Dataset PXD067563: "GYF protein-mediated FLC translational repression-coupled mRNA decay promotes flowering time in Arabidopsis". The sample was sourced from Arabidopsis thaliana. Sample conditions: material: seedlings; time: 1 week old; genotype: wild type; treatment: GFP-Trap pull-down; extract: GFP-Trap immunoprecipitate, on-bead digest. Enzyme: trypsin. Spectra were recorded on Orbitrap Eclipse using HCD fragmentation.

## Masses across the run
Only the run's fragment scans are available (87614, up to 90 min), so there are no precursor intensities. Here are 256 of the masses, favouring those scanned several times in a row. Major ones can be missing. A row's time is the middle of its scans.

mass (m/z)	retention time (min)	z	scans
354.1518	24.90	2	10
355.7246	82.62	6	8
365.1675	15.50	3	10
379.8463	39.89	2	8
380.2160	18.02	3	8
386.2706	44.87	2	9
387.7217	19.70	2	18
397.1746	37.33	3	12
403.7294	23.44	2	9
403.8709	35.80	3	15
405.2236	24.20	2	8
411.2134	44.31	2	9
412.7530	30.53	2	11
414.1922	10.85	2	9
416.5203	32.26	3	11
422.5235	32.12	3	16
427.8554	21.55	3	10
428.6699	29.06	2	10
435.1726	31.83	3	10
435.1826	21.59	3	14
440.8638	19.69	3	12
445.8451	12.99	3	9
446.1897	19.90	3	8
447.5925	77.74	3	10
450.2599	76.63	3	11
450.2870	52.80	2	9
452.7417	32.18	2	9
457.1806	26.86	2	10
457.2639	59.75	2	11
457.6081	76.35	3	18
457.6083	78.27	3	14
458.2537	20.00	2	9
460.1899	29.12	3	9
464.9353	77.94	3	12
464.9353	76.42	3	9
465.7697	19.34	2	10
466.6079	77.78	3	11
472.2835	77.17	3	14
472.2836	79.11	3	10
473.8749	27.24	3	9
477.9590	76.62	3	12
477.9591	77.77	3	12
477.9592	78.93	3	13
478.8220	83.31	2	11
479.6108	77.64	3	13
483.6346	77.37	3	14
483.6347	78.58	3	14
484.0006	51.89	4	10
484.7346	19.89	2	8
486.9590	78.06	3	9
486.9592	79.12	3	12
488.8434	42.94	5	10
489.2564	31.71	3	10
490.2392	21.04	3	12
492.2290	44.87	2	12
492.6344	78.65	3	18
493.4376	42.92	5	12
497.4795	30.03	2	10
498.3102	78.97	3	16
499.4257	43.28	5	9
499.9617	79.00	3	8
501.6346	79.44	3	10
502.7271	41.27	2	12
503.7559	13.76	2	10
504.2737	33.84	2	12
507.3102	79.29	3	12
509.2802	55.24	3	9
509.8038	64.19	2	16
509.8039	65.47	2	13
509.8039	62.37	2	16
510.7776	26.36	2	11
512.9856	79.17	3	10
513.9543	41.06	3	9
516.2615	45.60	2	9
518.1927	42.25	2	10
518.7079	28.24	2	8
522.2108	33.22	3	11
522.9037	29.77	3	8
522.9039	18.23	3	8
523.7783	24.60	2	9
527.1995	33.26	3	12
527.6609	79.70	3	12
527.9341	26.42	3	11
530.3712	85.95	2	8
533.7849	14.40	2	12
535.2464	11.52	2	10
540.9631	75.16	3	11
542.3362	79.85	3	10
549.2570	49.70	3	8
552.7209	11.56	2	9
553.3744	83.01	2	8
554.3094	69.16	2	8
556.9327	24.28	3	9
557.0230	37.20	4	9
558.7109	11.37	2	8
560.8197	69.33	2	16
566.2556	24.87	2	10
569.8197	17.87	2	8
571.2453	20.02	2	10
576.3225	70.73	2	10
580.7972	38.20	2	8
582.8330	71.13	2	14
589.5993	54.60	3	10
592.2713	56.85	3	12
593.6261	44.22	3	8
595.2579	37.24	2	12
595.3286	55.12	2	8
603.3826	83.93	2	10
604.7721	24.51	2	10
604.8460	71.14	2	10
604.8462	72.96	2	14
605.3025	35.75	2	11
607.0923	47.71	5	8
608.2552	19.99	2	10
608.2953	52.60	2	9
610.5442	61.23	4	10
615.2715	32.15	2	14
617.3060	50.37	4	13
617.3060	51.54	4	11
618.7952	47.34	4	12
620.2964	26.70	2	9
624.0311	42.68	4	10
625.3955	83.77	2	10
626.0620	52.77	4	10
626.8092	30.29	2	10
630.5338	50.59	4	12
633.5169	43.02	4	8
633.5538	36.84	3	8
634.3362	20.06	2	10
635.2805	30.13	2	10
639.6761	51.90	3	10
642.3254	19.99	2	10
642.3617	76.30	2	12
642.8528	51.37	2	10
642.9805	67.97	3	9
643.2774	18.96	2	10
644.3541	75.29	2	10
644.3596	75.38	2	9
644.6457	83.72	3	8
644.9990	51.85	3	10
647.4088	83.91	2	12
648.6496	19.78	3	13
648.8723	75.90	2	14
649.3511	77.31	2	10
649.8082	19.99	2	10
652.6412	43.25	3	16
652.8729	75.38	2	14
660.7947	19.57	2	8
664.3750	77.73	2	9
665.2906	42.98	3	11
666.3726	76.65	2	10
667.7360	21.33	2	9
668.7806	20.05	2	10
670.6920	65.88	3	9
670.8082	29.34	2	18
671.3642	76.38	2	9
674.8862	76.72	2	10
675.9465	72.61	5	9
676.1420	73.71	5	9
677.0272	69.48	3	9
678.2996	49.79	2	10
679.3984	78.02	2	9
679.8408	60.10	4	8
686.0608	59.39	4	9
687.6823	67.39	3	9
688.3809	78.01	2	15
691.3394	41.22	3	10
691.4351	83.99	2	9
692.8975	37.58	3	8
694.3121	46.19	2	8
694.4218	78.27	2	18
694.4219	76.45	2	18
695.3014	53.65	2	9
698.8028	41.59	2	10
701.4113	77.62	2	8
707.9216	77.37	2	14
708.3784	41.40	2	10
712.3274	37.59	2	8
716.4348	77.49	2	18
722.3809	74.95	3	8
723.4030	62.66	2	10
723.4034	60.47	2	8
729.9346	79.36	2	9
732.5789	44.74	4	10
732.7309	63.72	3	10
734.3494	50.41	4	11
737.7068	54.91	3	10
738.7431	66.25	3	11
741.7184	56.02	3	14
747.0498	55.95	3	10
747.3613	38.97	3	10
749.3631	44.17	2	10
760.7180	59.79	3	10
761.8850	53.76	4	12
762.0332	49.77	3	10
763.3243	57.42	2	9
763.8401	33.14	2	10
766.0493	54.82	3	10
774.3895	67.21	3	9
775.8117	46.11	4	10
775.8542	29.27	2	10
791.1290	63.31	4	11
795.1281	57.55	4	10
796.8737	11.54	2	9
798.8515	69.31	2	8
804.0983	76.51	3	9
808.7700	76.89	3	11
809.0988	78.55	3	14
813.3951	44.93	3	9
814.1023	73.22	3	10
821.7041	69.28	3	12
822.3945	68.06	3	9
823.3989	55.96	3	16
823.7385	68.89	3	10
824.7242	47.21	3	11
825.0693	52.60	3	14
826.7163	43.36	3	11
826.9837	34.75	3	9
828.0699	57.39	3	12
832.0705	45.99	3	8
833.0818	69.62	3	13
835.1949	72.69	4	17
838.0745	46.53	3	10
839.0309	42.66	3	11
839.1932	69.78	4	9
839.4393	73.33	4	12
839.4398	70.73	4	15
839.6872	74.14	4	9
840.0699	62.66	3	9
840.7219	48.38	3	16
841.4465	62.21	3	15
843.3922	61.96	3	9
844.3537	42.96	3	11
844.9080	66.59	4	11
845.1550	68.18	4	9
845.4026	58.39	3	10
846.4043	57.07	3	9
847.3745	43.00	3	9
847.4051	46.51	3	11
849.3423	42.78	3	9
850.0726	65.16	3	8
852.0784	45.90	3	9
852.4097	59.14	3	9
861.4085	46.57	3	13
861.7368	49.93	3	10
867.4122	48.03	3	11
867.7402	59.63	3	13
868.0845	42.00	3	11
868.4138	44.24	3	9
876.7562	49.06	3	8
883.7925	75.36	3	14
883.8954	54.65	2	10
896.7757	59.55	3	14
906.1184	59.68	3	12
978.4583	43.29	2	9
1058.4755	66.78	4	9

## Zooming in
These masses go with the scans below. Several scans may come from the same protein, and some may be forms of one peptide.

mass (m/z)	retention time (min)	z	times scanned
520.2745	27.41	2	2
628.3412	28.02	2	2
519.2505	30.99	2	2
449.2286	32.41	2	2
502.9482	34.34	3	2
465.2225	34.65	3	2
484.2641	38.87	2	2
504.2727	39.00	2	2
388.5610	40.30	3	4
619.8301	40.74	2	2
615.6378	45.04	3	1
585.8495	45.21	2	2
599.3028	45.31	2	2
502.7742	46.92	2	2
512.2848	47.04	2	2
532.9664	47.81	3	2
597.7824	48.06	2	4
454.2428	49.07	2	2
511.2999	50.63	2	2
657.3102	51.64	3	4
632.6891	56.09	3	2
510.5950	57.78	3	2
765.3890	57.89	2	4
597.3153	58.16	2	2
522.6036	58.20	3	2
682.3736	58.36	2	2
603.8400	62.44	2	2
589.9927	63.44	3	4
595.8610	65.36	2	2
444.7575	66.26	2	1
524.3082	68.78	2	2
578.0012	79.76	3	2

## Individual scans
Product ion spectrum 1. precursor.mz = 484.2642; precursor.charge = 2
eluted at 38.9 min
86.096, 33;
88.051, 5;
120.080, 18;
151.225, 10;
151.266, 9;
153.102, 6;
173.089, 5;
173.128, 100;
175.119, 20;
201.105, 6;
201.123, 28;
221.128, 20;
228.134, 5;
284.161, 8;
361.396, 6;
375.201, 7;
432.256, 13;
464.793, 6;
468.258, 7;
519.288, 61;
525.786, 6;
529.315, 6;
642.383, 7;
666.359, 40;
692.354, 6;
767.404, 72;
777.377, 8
Peptide candidates:
#1 SLTFSGSLR, 99%
From: Eukaryotic aspartyl protease family protein (MOJ9.20, F4K5B9)
Peak annotations: 86.096 [imm(L/I)], 120.080 [imm(F)], 173.128 [a2], 175.119 [y1], 201.123 [b2], 284.161 [b3-H2O], 375.201 [y7-H2O²⁺], 432.256 [y4], 519.288 [y5], 666.359 [y6], 767.404 [y7]

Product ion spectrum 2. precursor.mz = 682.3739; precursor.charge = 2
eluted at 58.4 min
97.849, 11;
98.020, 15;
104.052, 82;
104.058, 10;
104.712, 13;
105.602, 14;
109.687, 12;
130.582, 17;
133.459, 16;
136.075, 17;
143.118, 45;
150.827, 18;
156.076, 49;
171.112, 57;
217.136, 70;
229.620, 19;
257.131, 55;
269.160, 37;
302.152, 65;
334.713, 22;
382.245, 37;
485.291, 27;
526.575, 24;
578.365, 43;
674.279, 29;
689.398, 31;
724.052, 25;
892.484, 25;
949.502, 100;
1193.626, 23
Peptide candidates:
#1 GLMLGVEFVKDR, 90%
From: Alanine--glyoxylate aminotransferase 2 homolog 3, mitochondrial (At3g08860, Q9SR86)
Peak annotations: 104.052 [imm(M)], 143.118 [a2], 171.112 [b2], 302.152 [b3], 892.484 [y7], 949.502 [y8], 1193.626 [y10]

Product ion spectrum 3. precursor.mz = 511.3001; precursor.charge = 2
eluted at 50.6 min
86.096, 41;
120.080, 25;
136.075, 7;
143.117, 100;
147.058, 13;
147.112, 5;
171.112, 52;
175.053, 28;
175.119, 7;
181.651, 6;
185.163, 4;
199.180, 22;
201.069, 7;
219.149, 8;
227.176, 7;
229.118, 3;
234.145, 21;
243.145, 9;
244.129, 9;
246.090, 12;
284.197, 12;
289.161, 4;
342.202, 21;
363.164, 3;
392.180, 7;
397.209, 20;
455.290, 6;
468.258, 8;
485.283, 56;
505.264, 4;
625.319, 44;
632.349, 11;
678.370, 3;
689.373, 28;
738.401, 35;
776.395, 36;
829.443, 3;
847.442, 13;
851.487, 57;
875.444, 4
Peptide candidates:
#1 AVLIDLYSK, 99%
From: Probable NADH dehydrogenase [ubiquinone] 1 alpha subcomplex subunit 5, mitochondrial (At5g52840, Q9FLX7)
Peak annotations: 86.096 [imm(L/I)], 136.075 [imm(Y)], 143.117 [a2], 147.112 [y1], 171.112 [b2], 199.180 [int(LI-CO)], 227.176 [int(LI)], 229.118 [int(ID)], 234.145 [y2], 284.197 [b3], 342.202 [int(LID)], 392.180 [int(DLY)], 397.209 [y3], 505.264 [int(IDLY)], 625.319 [y5], 738.401 [y6], 851.487 [y7]

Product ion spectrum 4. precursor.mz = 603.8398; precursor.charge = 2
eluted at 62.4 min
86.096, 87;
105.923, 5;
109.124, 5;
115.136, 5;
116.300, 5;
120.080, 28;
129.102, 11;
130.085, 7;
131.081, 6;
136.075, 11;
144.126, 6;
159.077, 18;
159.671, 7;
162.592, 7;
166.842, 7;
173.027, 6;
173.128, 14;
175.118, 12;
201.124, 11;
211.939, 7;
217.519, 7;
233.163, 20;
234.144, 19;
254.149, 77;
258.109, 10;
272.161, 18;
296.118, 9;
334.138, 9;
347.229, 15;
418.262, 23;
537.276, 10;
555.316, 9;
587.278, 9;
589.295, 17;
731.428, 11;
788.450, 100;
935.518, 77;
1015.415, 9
Peptide candidates:
#1 ASLFGEALAISK, 99%
From: CDK5RAP1-like protein (At4g36390, Q8H0V1)
Peak annotations: 86.096 [imm(L/I)], 120.080 [imm(F)], 129.102 [y1-H2O], 130.085 [y1-NH3], 131.081 [a2], 159.077 [b2], 173.128 [int(SL-CO)], 201.124 [int(SL)], 234.144 [y2], 254.149 [b3-H2O], 258.109 [int(GEA)], 272.161 [b3], 334.138 [int(FGE)], 347.229 [y3], 418.262 [y4], 587.278 [b6-H2O], 731.428 [y7], 788.450 [y8], 935.518 [y9]

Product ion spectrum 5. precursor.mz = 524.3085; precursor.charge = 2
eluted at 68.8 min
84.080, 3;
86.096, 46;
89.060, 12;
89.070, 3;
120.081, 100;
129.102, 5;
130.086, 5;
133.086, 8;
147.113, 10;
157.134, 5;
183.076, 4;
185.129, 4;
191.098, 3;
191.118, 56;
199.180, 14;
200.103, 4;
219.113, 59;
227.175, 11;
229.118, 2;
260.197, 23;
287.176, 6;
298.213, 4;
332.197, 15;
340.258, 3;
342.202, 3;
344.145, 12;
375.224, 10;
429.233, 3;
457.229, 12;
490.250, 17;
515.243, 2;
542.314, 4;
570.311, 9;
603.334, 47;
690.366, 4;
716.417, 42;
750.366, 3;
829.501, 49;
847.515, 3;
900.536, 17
Peptide candidates:
#1 FALLLDDLK, 99%
From: Peroxiredoxin-2B (PRXIIB, Q9XEX2)
Peak annotations: 84.080 [imm(K-NH3)], 86.096 [imm(L/I)], 120.081 [imm(F)], 129.102 [y1-H2O], 130.086 [y1-NH3], 147.113 [y1], 157.134 [int(AL-CO)], 185.129 [int(AL)], 191.118 [a2], 199.180 [int(LL-CO)], 219.113 [b2], 227.175 [int(LL)], 229.118 [int(LD)], 260.197 [y2], 298.213 [int(ALL)], 332.197 [b3], 340.258 [int(LLL)], 342.202 [int(LLD)], 344.145 [int(LDD)], 375.224 [y3], 457.229 [int(LLDD)], 490.250 [y4], 603.334 [y5], 716.417 [y6], 829.501 [y7], 900.536 [y8]

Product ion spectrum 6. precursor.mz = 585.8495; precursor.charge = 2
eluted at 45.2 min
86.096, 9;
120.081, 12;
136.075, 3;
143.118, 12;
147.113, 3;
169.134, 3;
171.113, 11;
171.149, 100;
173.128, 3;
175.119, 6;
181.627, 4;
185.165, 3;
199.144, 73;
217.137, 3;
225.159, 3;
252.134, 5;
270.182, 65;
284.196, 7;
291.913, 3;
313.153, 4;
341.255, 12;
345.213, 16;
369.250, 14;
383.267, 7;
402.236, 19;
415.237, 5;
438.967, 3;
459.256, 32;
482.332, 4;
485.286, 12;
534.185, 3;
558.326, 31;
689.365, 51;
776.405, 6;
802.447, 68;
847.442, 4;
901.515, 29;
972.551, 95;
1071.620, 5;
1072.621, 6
Peptide candidates:
#1 VVAVIMVGGPTK, 99%
From: Uncharacterized protein (AN1_LOCUS6532, A0A654EU67)
Peak annotations: 86.096 [imm(L/I)], 143.118 [int(VA-CO)], 147.113 [y1], 171.113 [int(VA)], 171.149 [a2], 199.144 [b2], 270.182 [b3], 284.196 [int(AVI)], 313.153 [int(GGPT)], 341.255 [a4], 345.213 [y3], 369.250 [b4], 383.267 [int(VAVI)], 402.236 [y4], 415.237 [int(AVIM)], 459.256 [y5], 482.332 [b5], 558.326 [y6], 689.365 [y7], 802.447 [y8], 901.515 [y9], 972.551 [y10], 1071.620 [y11], 1072.621 [y11 isotope]

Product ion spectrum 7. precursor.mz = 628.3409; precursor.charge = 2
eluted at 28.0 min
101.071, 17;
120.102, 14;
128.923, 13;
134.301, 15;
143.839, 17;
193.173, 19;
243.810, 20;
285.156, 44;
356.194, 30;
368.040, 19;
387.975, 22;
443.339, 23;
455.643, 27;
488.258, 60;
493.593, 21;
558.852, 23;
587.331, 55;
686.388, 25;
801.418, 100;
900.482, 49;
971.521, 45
Peptide candidates:
#1 VGQAVDVVGQAGR, 99%
From: 26S proteasome non-ATPase regulatory subunit 2 homolog A (RPN1A, Q9SIV2) (or a close relative)
Peak annotations: 101.071 [imm(Q)], 285.156 [b3], 356.194 [b4], 488.258 [y5], 587.331 [y6], 686.388 [y7], 801.418 [y8], 900.482 [y9], 971.521 [y10]

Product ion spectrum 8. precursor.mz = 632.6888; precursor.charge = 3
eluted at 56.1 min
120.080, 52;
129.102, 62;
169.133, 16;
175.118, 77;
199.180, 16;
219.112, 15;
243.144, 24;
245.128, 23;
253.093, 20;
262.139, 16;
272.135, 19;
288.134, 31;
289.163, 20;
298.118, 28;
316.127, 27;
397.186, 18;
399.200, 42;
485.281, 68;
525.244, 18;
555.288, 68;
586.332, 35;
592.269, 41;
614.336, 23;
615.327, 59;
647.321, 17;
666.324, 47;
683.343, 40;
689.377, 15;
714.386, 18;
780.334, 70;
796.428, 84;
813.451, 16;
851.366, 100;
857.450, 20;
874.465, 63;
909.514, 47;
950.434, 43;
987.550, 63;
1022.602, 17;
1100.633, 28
Peptide candidates:
#1 KIVAFEGELLLQGVHDK, 90%
From: Costars family protein At4g33640 (At4g33640, Q8LBN7)
Peak annotations: 120.080 [imm(F)], 129.102 [y1-H2O], 219.112 [int(AF)], 253.093 [int(HD)], 262.139 [y2], 399.200 [y3], 555.288 [y5], 666.324 [y6-NH3], 683.343 [y6], 796.428 [y7], 874.465 [b8], 909.514 [y8], 987.550 [b9], 1022.602 [y9], 1100.633 [b10]

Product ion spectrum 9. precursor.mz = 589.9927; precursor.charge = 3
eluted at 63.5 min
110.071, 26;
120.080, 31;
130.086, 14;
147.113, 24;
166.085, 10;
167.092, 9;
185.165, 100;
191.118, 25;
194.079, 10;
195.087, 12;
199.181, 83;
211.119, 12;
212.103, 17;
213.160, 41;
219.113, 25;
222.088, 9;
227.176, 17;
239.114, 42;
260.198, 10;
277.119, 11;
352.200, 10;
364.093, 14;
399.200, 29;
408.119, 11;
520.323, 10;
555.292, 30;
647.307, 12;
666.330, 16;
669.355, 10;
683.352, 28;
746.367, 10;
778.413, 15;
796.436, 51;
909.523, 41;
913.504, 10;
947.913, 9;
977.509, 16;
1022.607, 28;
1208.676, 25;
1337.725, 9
Compared with scan 8, this peptide measures about 128.09 Da lighter. Shared peaks include scan 8's y3, y5, y6, y7, y8 and y9. Moved by the same mass: scan 8's b8 to 746.367 (b7 here).
Peptide candidates:
#1 IVAFEGELLLQGVHDK, 99%
From: Costars family protein At4g33640 (At4g33640, Q8LBN7)
Peak annotations: 110.071 [imm(H)], 120.080 [imm(F)], 130.086 [y1-NH3], 147.113 [y1], 185.165 [a2], 191.118 [int(AF-CO)], 199.181 [int(LL-CO)], 213.160 [b2], 219.113 [int(AF)], 227.176 [int(LL)], 277.119 [int(FE)], 399.200 [y3], 555.292 [y5], 666.330 [y6-NH3], 669.355 [y12²⁺], 683.352 [y6], 746.367 [b7], 778.413 [y14²⁺], 796.436 [y7], 909.523 [y8], 1022.607 [y9], 1208.676 [y11], 1337.725 [y12]

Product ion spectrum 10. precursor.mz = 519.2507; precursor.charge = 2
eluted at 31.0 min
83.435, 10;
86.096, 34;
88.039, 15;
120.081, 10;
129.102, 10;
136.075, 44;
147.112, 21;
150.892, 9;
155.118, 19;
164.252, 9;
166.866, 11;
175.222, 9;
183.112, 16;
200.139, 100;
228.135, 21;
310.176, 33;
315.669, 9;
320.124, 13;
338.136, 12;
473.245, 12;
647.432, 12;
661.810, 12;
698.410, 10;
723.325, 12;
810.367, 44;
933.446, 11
Peptide candidates:
#1 NLSSYYYK, 99%
From: 26S proteasome non-ATPase regulatory subunit 2 homolog A (RPN1A, Q9SIV2) (or a close relative)
Peak annotations: 86.096 [imm(L/I)], 129.102 [y1-H2O], 136.075 [imm(Y)], 147.112 [y1], 200.139 [a2], 228.135 [b2], 310.176 [y2], 320.124 [int(SSY-H2O)], 338.136 [int(SSY)], 473.245 [y3], 723.325 [y5], 810.367 [y6]

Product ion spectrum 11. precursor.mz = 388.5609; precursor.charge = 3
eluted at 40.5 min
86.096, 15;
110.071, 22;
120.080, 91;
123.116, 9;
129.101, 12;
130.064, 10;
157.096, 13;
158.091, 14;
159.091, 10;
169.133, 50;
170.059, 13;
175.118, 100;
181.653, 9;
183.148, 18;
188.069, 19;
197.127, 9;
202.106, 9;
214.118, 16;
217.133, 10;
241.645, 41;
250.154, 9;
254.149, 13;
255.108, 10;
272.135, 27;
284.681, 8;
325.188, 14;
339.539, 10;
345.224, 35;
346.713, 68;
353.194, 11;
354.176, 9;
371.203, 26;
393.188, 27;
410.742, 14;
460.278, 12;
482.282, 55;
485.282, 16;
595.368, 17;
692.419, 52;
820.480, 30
Peptide candidates:
#1 FPVGAPIHGIR, 99%
From: Zeta-carotene desaturase, chloroplastic/chromoplastic (ZDS1, Q38893)
Peak annotations: 86.096 [imm(L/I)], 110.071 [imm(H)], 120.080 [imm(F)], 129.101 [int(VG-CO)], 157.096 [int(VG)], 158.091 [y1-NH3], 169.133 [int(PV-CO)], 175.118 [y1], 197.127 [int(PV)], 217.133 [a2], 241.645 [y4²⁺], 254.149 [int(PVG)], 325.188 [int(PVGA)], 339.539 [y10³⁺], 345.224 [y3], 346.713 [y6²⁺], 410.742 [y8²⁺], 460.278 [y9²⁺], 482.282 [y4], 595.368 [y5], 692.419 [y6], 820.480 [y8]

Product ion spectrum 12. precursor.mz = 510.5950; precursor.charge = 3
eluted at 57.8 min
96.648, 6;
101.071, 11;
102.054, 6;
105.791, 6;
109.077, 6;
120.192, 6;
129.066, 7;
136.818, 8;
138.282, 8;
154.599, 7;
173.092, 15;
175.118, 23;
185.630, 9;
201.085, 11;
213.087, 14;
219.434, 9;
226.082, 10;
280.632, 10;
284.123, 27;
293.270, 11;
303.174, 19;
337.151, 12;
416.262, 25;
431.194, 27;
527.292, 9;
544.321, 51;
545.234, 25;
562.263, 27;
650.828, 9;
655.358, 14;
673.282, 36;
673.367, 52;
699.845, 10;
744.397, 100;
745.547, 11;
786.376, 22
Peptide candidates:
#1 DPAFNQLAEQLQR, 98%
From: Ankyrin repeat domain-containing protein 2A (AKR2A, Q9SAR5)
Peak annotations: 101.071 [imm(Q)], 102.054 [imm(E)], 173.092 [int(AE-CO)], 175.118 [y1], 201.085 [int(AE)], 213.087 [b2], 284.123 [b3], 303.174 [y2], 416.262 [y3], 431.194 [b4], 527.292 [y4-NH3], 544.321 [y4], 545.234 [b5], 650.828 [y11-NH3²⁺], 655.358 [y5-H2O], 673.282 [b6], 673.367 [y5], 744.397 [y6], 786.376 [b7]

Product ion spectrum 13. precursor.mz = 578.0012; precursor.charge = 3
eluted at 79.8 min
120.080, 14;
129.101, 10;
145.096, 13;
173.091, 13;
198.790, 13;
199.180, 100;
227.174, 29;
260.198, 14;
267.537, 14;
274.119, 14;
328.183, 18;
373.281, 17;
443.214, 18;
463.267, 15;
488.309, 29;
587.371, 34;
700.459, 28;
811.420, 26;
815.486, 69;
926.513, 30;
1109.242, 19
Peptide candidates:
#1 LIFGSVTAQDLVDIIK, 90%
From: Large ribosomal subunit protein bL9c (RPL9, P25864)
Peak annotations: 120.080 [imm(F)], 129.101 [y1-H2O], 145.096 [int(TA-CO)], 173.091 [int(TA)], 199.180 [a2], 227.174 [b2], 260.198 [y2], 328.183 [int(DLV)], 373.281 [y3], 443.214 [int(DLVD)], 463.267 [y8-H2O²⁺], 488.309 [y4], 587.371 [y5], 700.459 [y6], 815.486 [y7], 926.513 [y8-NH3]

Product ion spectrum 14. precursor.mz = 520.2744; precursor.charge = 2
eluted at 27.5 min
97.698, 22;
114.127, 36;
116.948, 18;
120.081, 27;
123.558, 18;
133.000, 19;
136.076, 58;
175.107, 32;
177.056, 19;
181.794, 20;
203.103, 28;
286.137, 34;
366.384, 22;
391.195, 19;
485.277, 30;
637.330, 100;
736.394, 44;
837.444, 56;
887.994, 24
Peptide candidates:
#1 TTTVFVESR, 99%
From: Pullulanase 1, chloroplastic (PU1, Q8GTR4)
Peak annotations: 120.081 [imm(F)], 175.107 [a2], 203.103 [b2], 286.137 [b3-H2O], 391.195 [y3], 637.330 [y5], 736.394 [y6], 837.444 [y7]

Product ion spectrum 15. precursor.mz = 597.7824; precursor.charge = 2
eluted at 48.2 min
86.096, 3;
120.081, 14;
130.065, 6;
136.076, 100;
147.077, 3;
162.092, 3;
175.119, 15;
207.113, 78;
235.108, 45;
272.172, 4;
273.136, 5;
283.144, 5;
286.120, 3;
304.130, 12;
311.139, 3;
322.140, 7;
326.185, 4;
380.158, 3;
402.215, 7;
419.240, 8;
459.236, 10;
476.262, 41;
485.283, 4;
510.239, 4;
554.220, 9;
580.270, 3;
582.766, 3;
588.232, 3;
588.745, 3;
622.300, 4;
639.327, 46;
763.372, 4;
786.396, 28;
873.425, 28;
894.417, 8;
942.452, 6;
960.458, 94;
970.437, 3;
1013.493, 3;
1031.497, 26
Peptide candidates:
#1 YASSFYGPFR, 99%
From: Delta-aminolevulinic acid dehydratase 1, chloroplastic (HEMB1, Q9SFH9)
Peak annotations: 120.081 [imm(F)], 136.076 [imm(Y)], 175.119 [y1], 207.113 [a2], 235.108 [b2], 283.144 [int(FY-CO)], 304.130 [b3-H2O], 311.139 [int(FY)], 322.140 [b3], 402.215 [y3-NH3], 419.240 [y3], 459.236 [y4-NH3], 476.262 [y4], 622.300 [y5-NH3], 639.327 [y5], 786.396 [y6], 873.425 [y7], 942.452 [y8-H2O], 960.458 [y8], 1013.493 [y9-H2O], 1031.497 [y9]

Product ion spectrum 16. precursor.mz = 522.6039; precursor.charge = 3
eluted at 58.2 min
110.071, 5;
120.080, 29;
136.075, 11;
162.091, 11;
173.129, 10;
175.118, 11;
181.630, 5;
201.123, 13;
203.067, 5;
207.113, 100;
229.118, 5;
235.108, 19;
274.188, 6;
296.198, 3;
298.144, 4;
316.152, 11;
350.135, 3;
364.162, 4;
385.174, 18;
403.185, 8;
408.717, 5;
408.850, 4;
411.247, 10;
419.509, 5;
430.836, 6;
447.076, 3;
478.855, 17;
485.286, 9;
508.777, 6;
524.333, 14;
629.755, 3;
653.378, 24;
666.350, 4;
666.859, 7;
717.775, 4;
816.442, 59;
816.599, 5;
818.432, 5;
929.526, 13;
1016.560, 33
Peptide candidates:
#1 SFSDISIYELHVR, 99%
From: Pullulanase 1, chloroplastic (PU1, Q8GTR4)
Peak annotations: 110.071 [imm(H)], 120.080 [imm(F)], 136.075 [imm(Y)], 173.129 [int(IS-CO)], 175.118 [y1], 201.123 [int(IS)], 203.067 [int(SD)], 207.113 [a2], 229.118 [int(DI)], 235.108 [b2], 274.188 [y2], 316.152 [int(SDI)], 350.135 [int(FSD)], 403.185 [int(SDIS)], 408.717 [y6²⁺], 411.247 [y3], 508.777 [y8²⁺], 524.333 [y4], 653.378 [y5], 666.350 [y11²⁺], 816.442 [y6], 929.526 [y7], 1016.560 [y8]

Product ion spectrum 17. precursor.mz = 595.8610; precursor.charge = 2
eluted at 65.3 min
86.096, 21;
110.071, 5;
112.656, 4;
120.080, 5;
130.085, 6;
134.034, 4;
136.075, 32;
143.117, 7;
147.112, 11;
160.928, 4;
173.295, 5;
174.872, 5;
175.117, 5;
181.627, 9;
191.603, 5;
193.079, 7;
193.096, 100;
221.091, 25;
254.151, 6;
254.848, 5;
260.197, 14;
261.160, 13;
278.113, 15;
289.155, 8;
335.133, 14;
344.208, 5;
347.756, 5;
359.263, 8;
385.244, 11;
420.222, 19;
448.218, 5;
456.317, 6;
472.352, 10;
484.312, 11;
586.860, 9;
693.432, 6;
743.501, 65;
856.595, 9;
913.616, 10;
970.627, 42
Peptide candidates:
#1 GYGGIGTLLVIK, 99%
From: Uncharacterized protein (AN1_LOCUS6532, A0A654EU67)
Peak annotations: 86.096 [imm(L/I)], 130.085 [y1-NH3], 136.075 [imm(Y)], 147.112 [y1], 193.096 [a2], 221.091 [b2], 260.197 [y2], 278.113 [b3], 335.133 [b4], 359.263 [y3], 385.244 [int(IGTL)], 420.222 [a5], 448.218 [b5], 472.352 [y4], 586.860 [precursor-H2O²⁺], 743.501 [y7], 856.595 [y8], 913.616 [y9], 970.627 [y10]

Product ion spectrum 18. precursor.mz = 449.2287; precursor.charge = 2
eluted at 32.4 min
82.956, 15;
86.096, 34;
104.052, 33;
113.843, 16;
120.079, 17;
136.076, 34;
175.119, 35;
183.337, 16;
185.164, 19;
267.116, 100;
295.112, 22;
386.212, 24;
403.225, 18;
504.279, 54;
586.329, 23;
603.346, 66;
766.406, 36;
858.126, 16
Peptide candidates:
#1 MYVTLDR, 99%
From: 2,3-bisphosphoglycerate-independent phosphoglycerate mutase 1 (PGM1, O04499)
Peak annotations: 86.096 [imm(L/I)], 104.052 [imm(M)], 136.076 [imm(Y)], 175.119 [y1], 267.116 [a2], 295.112 [b2], 403.225 [y3], 504.279 [y4], 586.329 [y5-NH3], 603.346 [y5], 766.406 [y6]

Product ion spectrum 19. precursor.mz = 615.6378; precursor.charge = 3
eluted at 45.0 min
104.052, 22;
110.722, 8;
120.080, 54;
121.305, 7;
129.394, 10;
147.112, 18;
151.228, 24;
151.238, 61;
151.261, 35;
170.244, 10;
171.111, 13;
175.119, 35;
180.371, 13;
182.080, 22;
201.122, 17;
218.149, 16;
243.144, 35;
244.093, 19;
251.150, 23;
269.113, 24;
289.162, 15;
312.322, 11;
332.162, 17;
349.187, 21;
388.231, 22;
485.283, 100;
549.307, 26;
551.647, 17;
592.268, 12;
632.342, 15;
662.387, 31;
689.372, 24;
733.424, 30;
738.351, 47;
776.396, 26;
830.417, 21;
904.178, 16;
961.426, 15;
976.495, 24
Peptide candidates:
#1 HIGTQSGGMDQAISIMAK, 99%
From: Galactokinase (GAL1, Q9SEE5)
Peak annotations: 104.052 [imm(M)], 147.112 [y1], 201.122 [y2-NH3], 218.149 [y2], 251.150 [b2], 332.162 [y3-NH3], 349.187 [y3], 549.307 [y5], 592.268 [b12²⁺], 662.387 [y6], 733.424 [y7], 738.351 [b8], 976.495 [y9]

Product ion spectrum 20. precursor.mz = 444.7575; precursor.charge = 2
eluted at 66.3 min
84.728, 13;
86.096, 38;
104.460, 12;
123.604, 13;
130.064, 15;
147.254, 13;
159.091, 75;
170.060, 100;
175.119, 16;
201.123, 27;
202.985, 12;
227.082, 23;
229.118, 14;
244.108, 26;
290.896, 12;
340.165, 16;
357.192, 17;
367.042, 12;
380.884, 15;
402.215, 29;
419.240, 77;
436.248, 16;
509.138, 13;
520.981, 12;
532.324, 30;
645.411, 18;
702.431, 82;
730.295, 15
Peptide candidates:
#1 WGLIPFR, 99%
From: Plastidial pyruvate kinase 1, chloroplastic (PKP1, Q9LIK0)
Peak annotations: 86.096 [imm(L/I)], 159.091 [imm(W)], 175.119 [y1], 244.108 [b2], 357.192 [b3], 402.215 [y3-NH3], 419.240 [y3], 436.248 [precursor-NH3²⁺], 532.324 [y4], 645.411 [y5], 702.431 [y6]

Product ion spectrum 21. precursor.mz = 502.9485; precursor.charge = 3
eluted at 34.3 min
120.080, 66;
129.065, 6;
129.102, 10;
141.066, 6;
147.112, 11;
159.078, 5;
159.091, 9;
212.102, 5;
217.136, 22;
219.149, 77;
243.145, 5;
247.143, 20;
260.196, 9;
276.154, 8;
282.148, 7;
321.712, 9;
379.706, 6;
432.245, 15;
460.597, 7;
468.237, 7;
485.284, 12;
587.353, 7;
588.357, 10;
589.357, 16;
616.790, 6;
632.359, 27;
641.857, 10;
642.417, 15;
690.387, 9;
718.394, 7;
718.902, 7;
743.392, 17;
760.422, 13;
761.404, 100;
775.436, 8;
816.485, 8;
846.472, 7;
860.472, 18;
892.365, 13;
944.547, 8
Peptide candidates:
#1 AGPISHGASSPATLLK, 90%
From: Ubiquitin carboxyl-terminal hydrolase 3 (UCH3, Q8GWE1)
Peak annotations: 129.065 [b2], 129.102 [y1-H2O], 147.112 [y1], 260.196 [y2], 282.148 [b6²⁺], 321.712 [y6²⁺], 632.359 [y13-H2O²⁺], 642.417 [y6], 718.394 [y15²⁺], 718.902 [y15²⁺ isotope], 816.485 [y8], 944.547 [y10]

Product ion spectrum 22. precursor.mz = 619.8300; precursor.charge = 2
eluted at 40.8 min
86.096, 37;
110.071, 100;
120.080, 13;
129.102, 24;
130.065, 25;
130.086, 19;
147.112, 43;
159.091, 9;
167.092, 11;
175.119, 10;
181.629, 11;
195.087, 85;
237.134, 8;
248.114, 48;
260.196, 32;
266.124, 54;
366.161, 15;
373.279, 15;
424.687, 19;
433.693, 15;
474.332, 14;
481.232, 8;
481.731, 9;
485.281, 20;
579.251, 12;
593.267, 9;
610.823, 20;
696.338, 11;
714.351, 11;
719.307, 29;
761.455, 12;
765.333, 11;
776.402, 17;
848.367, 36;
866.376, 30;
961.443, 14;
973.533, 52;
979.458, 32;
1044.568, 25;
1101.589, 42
Peptide candidates:
#1 HGAPDTWTLIK, 99%
From: 2,3-bisphosphoglycerate-independent phosphoglycerate mutase 1 (PGM1, O04499)
Peak annotations: 86.096 [imm(L/I)], 110.071 [imm(H)], 129.102 [y1-H2O], 130.086 [y1-NH3], 147.112 [y1], 159.091 [imm(W)], 167.092 [a2], 195.087 [b2], 248.114 [b3-H2O], 260.196 [y2], 266.124 [b3], 373.279 [y3], 424.687 [b8-H2O²⁺], 433.693 [b8²⁺], 474.332 [y4], 481.232 [b9-H2O²⁺], 481.731 [b9-H2O²⁺ isotope], 579.251 [b6], 610.823 [precursor-H2O²⁺], 761.455 [y6], 765.333 [b7], 848.367 [b8-H2O], 866.376 [b8], 961.443 [b9-H2O], 973.533 [y8], 979.458 [b9], 1044.568 [y9], 1101.589 [y10]

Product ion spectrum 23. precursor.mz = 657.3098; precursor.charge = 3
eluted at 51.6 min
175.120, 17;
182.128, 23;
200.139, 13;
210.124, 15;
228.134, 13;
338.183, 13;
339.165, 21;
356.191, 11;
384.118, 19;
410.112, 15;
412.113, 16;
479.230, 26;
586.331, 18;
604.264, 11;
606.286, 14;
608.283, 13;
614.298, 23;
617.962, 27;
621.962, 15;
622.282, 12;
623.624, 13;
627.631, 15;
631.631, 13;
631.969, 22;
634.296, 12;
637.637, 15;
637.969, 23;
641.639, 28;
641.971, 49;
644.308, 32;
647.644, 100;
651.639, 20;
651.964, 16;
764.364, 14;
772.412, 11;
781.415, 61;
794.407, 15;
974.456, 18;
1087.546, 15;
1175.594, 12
Peptide candidates: not identified

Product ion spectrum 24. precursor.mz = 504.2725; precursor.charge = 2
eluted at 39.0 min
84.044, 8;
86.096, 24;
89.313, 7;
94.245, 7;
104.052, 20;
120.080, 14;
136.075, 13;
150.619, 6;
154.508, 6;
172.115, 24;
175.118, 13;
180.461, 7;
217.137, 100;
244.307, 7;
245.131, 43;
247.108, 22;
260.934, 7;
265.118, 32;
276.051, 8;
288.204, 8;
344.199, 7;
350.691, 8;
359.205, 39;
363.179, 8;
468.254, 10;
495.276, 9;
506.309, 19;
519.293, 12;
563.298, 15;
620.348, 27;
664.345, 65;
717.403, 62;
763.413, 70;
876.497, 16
Peptide candidates:
#1 MLVTTVGMR, 99%
From: Calcium-transporting ATPase 4, plasma membrane-type (ACA4, O22218) (or a close relative)
Peak annotations: 86.096 [imm(L/I)], 104.052 [imm(M)], 175.118 [y1], 217.137 [a2], 245.131 [b2], 344.199 [b3], 363.179 [y3], 563.298 [y5], 664.345 [y6], 763.413 [y7], 876.497 [y8]

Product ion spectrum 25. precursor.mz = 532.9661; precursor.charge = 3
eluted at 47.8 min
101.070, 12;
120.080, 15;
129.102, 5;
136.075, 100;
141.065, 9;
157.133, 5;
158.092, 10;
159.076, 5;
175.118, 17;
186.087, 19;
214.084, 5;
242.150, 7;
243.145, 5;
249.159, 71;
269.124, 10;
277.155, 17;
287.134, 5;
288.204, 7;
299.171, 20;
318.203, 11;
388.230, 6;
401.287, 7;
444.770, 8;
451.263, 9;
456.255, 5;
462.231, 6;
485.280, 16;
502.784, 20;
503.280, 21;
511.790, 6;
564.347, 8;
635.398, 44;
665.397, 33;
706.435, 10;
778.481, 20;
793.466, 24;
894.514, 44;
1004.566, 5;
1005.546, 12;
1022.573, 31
Peptide candidates:
#1 YLNAIQTSAPHLLR, 99%
From: Eukaryotic translation initiation factor 3 subunit E (TIF3E1, Q9C5Z3)
Peak annotations: 101.070 [imm(Q)], 136.075 [imm(Y)], 141.065 [int(SA-H2O)], 158.092 [y1-NH3], 159.076 [int(SA)], 175.118 [y1], 186.087 [int(NA)], 242.150 [int(IQ)], 249.159 [a2], 277.155 [b2], 288.204 [y2], 299.171 [int(LNA)], 318.203 [y5²⁺], 388.230 [y7-H2O²⁺], 401.287 [y3], 462.231 [b4], 502.784 [y9-H2O²⁺], 503.280 [y9-NH3²⁺], 511.790 [y9²⁺], 635.398 [y5], 706.435 [y6], 793.466 [y7], 894.514 [y8], 1004.566 [y9-H2O], 1005.546 [y9-NH3], 1022.573 [y9]

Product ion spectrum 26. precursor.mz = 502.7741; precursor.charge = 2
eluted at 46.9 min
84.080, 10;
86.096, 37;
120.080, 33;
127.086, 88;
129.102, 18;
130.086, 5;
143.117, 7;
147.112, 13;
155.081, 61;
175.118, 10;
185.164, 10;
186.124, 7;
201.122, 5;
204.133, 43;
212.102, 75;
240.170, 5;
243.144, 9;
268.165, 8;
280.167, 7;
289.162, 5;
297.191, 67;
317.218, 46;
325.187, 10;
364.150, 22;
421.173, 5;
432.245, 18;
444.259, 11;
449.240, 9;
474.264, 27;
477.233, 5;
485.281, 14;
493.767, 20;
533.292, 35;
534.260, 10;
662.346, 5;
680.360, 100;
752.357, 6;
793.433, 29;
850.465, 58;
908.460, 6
Peptide candidates:
#1 GPGLFTDIGK, 99%
From: Mitochondrial outer membrane protein porin 2 (VDAC2, Q9FJX3)
Peak annotations: 84.080 [imm(K-NH3)], 86.096 [imm(L/I)], 120.080 [imm(F)], 127.086 [a2], 129.102 [y1-H2O], 130.086 [y1-NH3], 147.112 [y1], 155.081 [b2], 186.124 [y2-H2O], 204.133 [y2], 212.102 [b3], 268.165 [int(PGL)], 297.191 [a4], 317.218 [y3], 325.187 [b4], 364.150 [int(FTD)], 432.245 [y4], 474.264 [y9²⁺], 477.233 [int(LFTD)], 493.767 [precursor-H2O²⁺], 533.292 [y5], 662.346 [y6-H2O], 680.360 [y6], 850.465 [y8]

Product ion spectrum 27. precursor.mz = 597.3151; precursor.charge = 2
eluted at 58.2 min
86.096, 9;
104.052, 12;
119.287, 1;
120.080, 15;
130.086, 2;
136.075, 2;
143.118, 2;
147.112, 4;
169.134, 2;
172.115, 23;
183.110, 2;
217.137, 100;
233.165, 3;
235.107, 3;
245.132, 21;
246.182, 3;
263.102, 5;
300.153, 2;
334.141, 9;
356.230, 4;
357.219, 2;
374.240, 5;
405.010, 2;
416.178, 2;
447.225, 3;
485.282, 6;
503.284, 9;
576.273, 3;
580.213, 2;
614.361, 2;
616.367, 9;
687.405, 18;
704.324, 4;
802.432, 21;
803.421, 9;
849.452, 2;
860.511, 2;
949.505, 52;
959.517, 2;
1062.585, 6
Peptide candidates:
#1 MIFDAIEQVK, 99%
From: 2,3-bisphosphoglycerate-independent phosphoglycerate mutase 1 (PGM1, O04499)
Peak annotations: 86.096 [imm(L/I)], 104.052 [imm(M)], 120.080 [imm(F)], 130.086 [y1-NH3], 147.112 [y1], 217.137 [a2], 235.107 [int(FD-CO)], 245.132 [b2], 246.182 [y2], 263.102 [int(FD)], 334.141 [int(FDA)], 356.230 [y3-H2O], 374.240 [y3], 447.225 [int(IFDA)], 503.284 [y4], 616.367 [y5], 687.405 [y6], 802.432 [y7], 949.505 [y8], 1062.585 [y9]

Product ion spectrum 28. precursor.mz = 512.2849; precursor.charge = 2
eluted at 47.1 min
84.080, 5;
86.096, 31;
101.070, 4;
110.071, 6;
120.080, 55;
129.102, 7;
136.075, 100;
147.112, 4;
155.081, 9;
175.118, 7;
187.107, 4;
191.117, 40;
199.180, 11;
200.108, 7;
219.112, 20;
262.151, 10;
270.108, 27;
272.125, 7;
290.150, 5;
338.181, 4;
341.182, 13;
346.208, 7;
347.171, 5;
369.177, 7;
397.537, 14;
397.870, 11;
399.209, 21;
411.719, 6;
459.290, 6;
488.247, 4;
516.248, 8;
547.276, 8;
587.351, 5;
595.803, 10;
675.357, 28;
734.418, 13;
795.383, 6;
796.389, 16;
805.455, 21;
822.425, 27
Peptide candidates:
#1 AFAFQLAQK, 99%
From: Very-long-chain 3-oxoacyl-CoA reductase 1 (KCR1, Q8L9C4)
Peak annotations: 84.080 [imm(K-NH3)], 86.096 [imm(L/I)], 101.070 [imm(Q)], 120.080 [imm(F)], 129.102 [y1-H2O], 147.112 [y1], 191.117 [a2], 219.112 [b2], 290.150 [b3], 346.208 [y3], 347.171 [int(AFQ)], 459.290 [y4], 587.351 [y5], 734.418 [y6], 805.455 [y7]

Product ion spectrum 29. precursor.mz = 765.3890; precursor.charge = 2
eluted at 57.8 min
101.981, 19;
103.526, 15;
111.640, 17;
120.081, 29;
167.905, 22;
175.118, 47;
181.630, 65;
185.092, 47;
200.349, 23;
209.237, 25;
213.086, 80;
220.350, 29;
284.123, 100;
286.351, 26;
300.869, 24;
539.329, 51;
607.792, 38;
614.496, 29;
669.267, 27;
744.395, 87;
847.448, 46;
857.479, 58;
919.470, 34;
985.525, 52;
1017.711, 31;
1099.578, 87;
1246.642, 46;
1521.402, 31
The same neutral mass as scan 12, at another charge and at about the same time. Recurring here: scan 12's b2, b3, y1 and y6.
Peptide candidates:
#1 DPAFNQLAEQLQR, 99%
From: Ankyrin repeat domain-containing protein 2A (AKR2A, Q9SAR5)
Peak annotations: 120.081 [imm(F)], 175.118 [y1], 185.092 [a2], 213.086 [b2], 284.123 [b3], 744.395 [y6], 857.479 [y7], 985.525 [y8], 1099.578 [y9], 1246.642 [y10]

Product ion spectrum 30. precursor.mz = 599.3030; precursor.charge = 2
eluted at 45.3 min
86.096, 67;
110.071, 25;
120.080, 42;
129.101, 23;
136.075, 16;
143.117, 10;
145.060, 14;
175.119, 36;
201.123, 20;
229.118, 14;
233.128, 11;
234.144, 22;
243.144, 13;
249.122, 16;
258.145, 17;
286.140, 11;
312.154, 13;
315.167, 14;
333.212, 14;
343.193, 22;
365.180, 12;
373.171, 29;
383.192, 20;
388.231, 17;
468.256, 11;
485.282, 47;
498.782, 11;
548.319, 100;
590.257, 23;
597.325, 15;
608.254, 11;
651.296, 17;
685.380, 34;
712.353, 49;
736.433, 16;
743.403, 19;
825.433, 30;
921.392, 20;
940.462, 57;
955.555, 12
Peptide candidates:
#1 SGLDIDTYVSK, 99%
From: Nodulin/glutamine synthase-like protein (NODGS, F4J9A0)
Peak annotations: 86.096 [imm(L/I)], 129.101 [y1-H2O], 136.075 [imm(Y)], 145.060 [b2], 234.144 [y2], 258.145 [b3], 286.140 [int(GLD)], 333.212 [y3], 373.171 [b4], 597.325 [y5], 712.353 [y6], 825.433 [y7], 940.462 [y8]

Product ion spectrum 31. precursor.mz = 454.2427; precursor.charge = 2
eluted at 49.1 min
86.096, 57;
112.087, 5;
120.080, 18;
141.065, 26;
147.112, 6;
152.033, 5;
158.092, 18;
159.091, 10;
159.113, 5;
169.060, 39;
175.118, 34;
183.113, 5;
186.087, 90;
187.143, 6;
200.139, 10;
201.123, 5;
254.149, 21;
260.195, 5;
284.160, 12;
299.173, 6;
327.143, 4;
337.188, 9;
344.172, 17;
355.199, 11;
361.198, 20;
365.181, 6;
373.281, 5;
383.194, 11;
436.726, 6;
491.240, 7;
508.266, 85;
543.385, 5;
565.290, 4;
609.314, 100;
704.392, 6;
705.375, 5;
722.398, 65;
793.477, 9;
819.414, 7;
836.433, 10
Peptide candidates:
#1 ANLTFWR, 99%
From: Plastidial pyruvate kinase 1, chloroplastic (PKP1, Q9LIK0)
Peak annotations: 86.096 [imm(L/I)], 112.087 [imm(R-NH3)], 120.080 [imm(F)], 158.092 [a2], 159.091 [imm(W)], 169.060 [b2-NH3], 175.118 [y1], 186.087 [b2], 299.173 [b3], 344.172 [y2-NH3], 361.198 [y2], 383.194 [b4-NH3], 491.240 [y3-NH3], 508.266 [y3], 609.314 [y4], 704.392 [y5-H2O], 705.375 [y5-NH3], 722.398 [y5], 819.414 [y6-NH3], 836.433 [y6]

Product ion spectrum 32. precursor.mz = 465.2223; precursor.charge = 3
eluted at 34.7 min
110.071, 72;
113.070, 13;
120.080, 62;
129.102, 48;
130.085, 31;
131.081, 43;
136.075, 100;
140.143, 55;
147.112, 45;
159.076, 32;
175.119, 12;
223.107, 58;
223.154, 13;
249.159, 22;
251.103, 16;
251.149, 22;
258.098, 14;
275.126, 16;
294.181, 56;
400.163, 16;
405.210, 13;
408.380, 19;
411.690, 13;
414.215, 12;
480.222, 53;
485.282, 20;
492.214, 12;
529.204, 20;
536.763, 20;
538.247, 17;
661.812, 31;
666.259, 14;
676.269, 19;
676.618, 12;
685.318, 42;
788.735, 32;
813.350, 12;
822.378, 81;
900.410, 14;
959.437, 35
Peptide candidates:
#1 ASYLHHFDEFK, 99%
From: Mitochondrial outer membrane protein porin 2 (VDAC2, Q9FJX3)
Peak annotations: 110.071 [imm(H)], 120.080 [imm(F)], 129.102 [y1-H2O], 130.085 [y1-NH3], 131.081 [a2], 136.075 [imm(Y)], 147.112 [y1], 159.076 [b2], 223.107 [int(SY-CO)], 223.154 [int(LH-CO)], 251.103 [int(SY)], 251.149 [int(LH)], 275.126 [int(HH)], 294.181 [y2], 400.163 [int(HFD)], 405.210 [y3-H2O], 411.690 [y6²⁺], 414.215 [int(YLH)], 480.222 [y7²⁺], 529.204 [int(HFDE)], 536.763 [y8²⁺], 538.247 [y4], 661.812 [y10²⁺], 685.318 [y5], 822.378 [y6], 959.437 [y7]

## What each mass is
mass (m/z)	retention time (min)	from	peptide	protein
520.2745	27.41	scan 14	TTTVFVESR	PU1
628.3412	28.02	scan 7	VGQAVDVVGQAGR	RPN1A (or a close relative)
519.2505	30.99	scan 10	NLSSYYYK	RPN1A (or a close relative)
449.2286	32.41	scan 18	MYVTLDR	PGM1
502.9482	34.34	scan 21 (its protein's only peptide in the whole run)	AGPISHGASSPATLLK	UCH3 (rests on one peptide)
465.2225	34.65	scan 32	ASYLHHFDEFK	VDAC2
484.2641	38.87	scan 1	SLTFSGSLR	MOJ9.20
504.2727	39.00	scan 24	MLVTTVGMR	ACA4 (or a close relative)
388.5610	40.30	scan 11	FPVGAPIHGIR	ZDS1
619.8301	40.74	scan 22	HGAPDTWTLIK	PGM1
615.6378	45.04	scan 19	HIGTQSGGMDQAISIMAK	GAL1
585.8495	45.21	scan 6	VVAVIMVGGPTK	Uncharacterized protein (A0A654EU67)
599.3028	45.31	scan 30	SGLDIDTYVSK	NODGS
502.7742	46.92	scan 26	GPGLFTDIGK	VDAC2
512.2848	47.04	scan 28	AFAFQLAQK	KCR1
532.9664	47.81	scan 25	YLNAIQTSAPHLLR	TIF3E1
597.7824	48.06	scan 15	YASSFYGPFR	HEMB1
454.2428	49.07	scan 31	ANLTFWR	PKP1
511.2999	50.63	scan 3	AVLIDLYSK	At5g52840
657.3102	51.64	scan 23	unknown	-
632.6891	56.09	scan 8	KIVAFEGELLLQGVHDK	At4g33640
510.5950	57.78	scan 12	DPAFNQLAEQLQR	AKR2A
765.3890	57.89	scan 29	DPAFNQLAEQLQR	AKR2A
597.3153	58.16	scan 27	MIFDAIEQVK	PGM1
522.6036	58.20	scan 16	SFSDISIYELHVR	PU1
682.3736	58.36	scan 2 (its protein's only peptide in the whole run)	GLMLGVEFVKDR	At3g08860 (rests on one peptide)
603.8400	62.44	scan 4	ASLFGEALAISK	At4g36390
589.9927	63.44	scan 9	IVAFEGELLLQGVHDK	At4g33640
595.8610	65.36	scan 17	GYGGIGTLLVIK	Uncharacterized protein (A0A654EU67)
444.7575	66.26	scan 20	WGLIPFR	PKP1
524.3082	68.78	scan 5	FALLLDDLK	PRXIIB
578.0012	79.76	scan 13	LIFGSVTAQDLVDIIK	RPL9

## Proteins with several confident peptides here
- Scans 6 and 17: 2 peptides of Uncharacterized protein (AN1_LOCUS6532, A0A654EU67). These scans cover residues 9-20 and 138-149 of its 415 residues.
- Scans 7 and 10: 2 peptides of 26S proteasome non-ATPase regulatory subunit 2 homolog A (RPN1A, Q9SIV2). These scans cover residues 729-736 and 828-840 of its 891 residues. Each could also come from a close relative.
- Scans 8 and 9: 2 peptides of Costars family protein At4g33640 (At4g33640, Q8LBN7). These scans cover residues 57-73 of its 95 residues.
- Scans 14 and 16: 2 peptides of Pullulanase 1, chloroplastic (PU1, Q8GTR4). These scans cover residues 329-341 and 955-963 of its 965 residues.
- Scans 18, 22 and 27: 3 peptides of 2,3-bisphosphoglycerate-independent phosphoglycerate mutase 1 (PGM1, O04499). These scans cover residues 53-63, 206-212 and 453-462 of its 557 residues.
- Scans 20 and 31: 2 peptides of Plastidial pyruvate kinase 1, chloroplastic (PKP1, Q9LIK0). These scans cover residues 272-278 and 544-550 of its 596 residues.
- Scans 26 and 32: 2 peptides of Mitochondrial outer membrane protein porin 2 (VDAC2, Q9FJX3). These scans cover residues 4-13 and 184-194 of its 276 residues.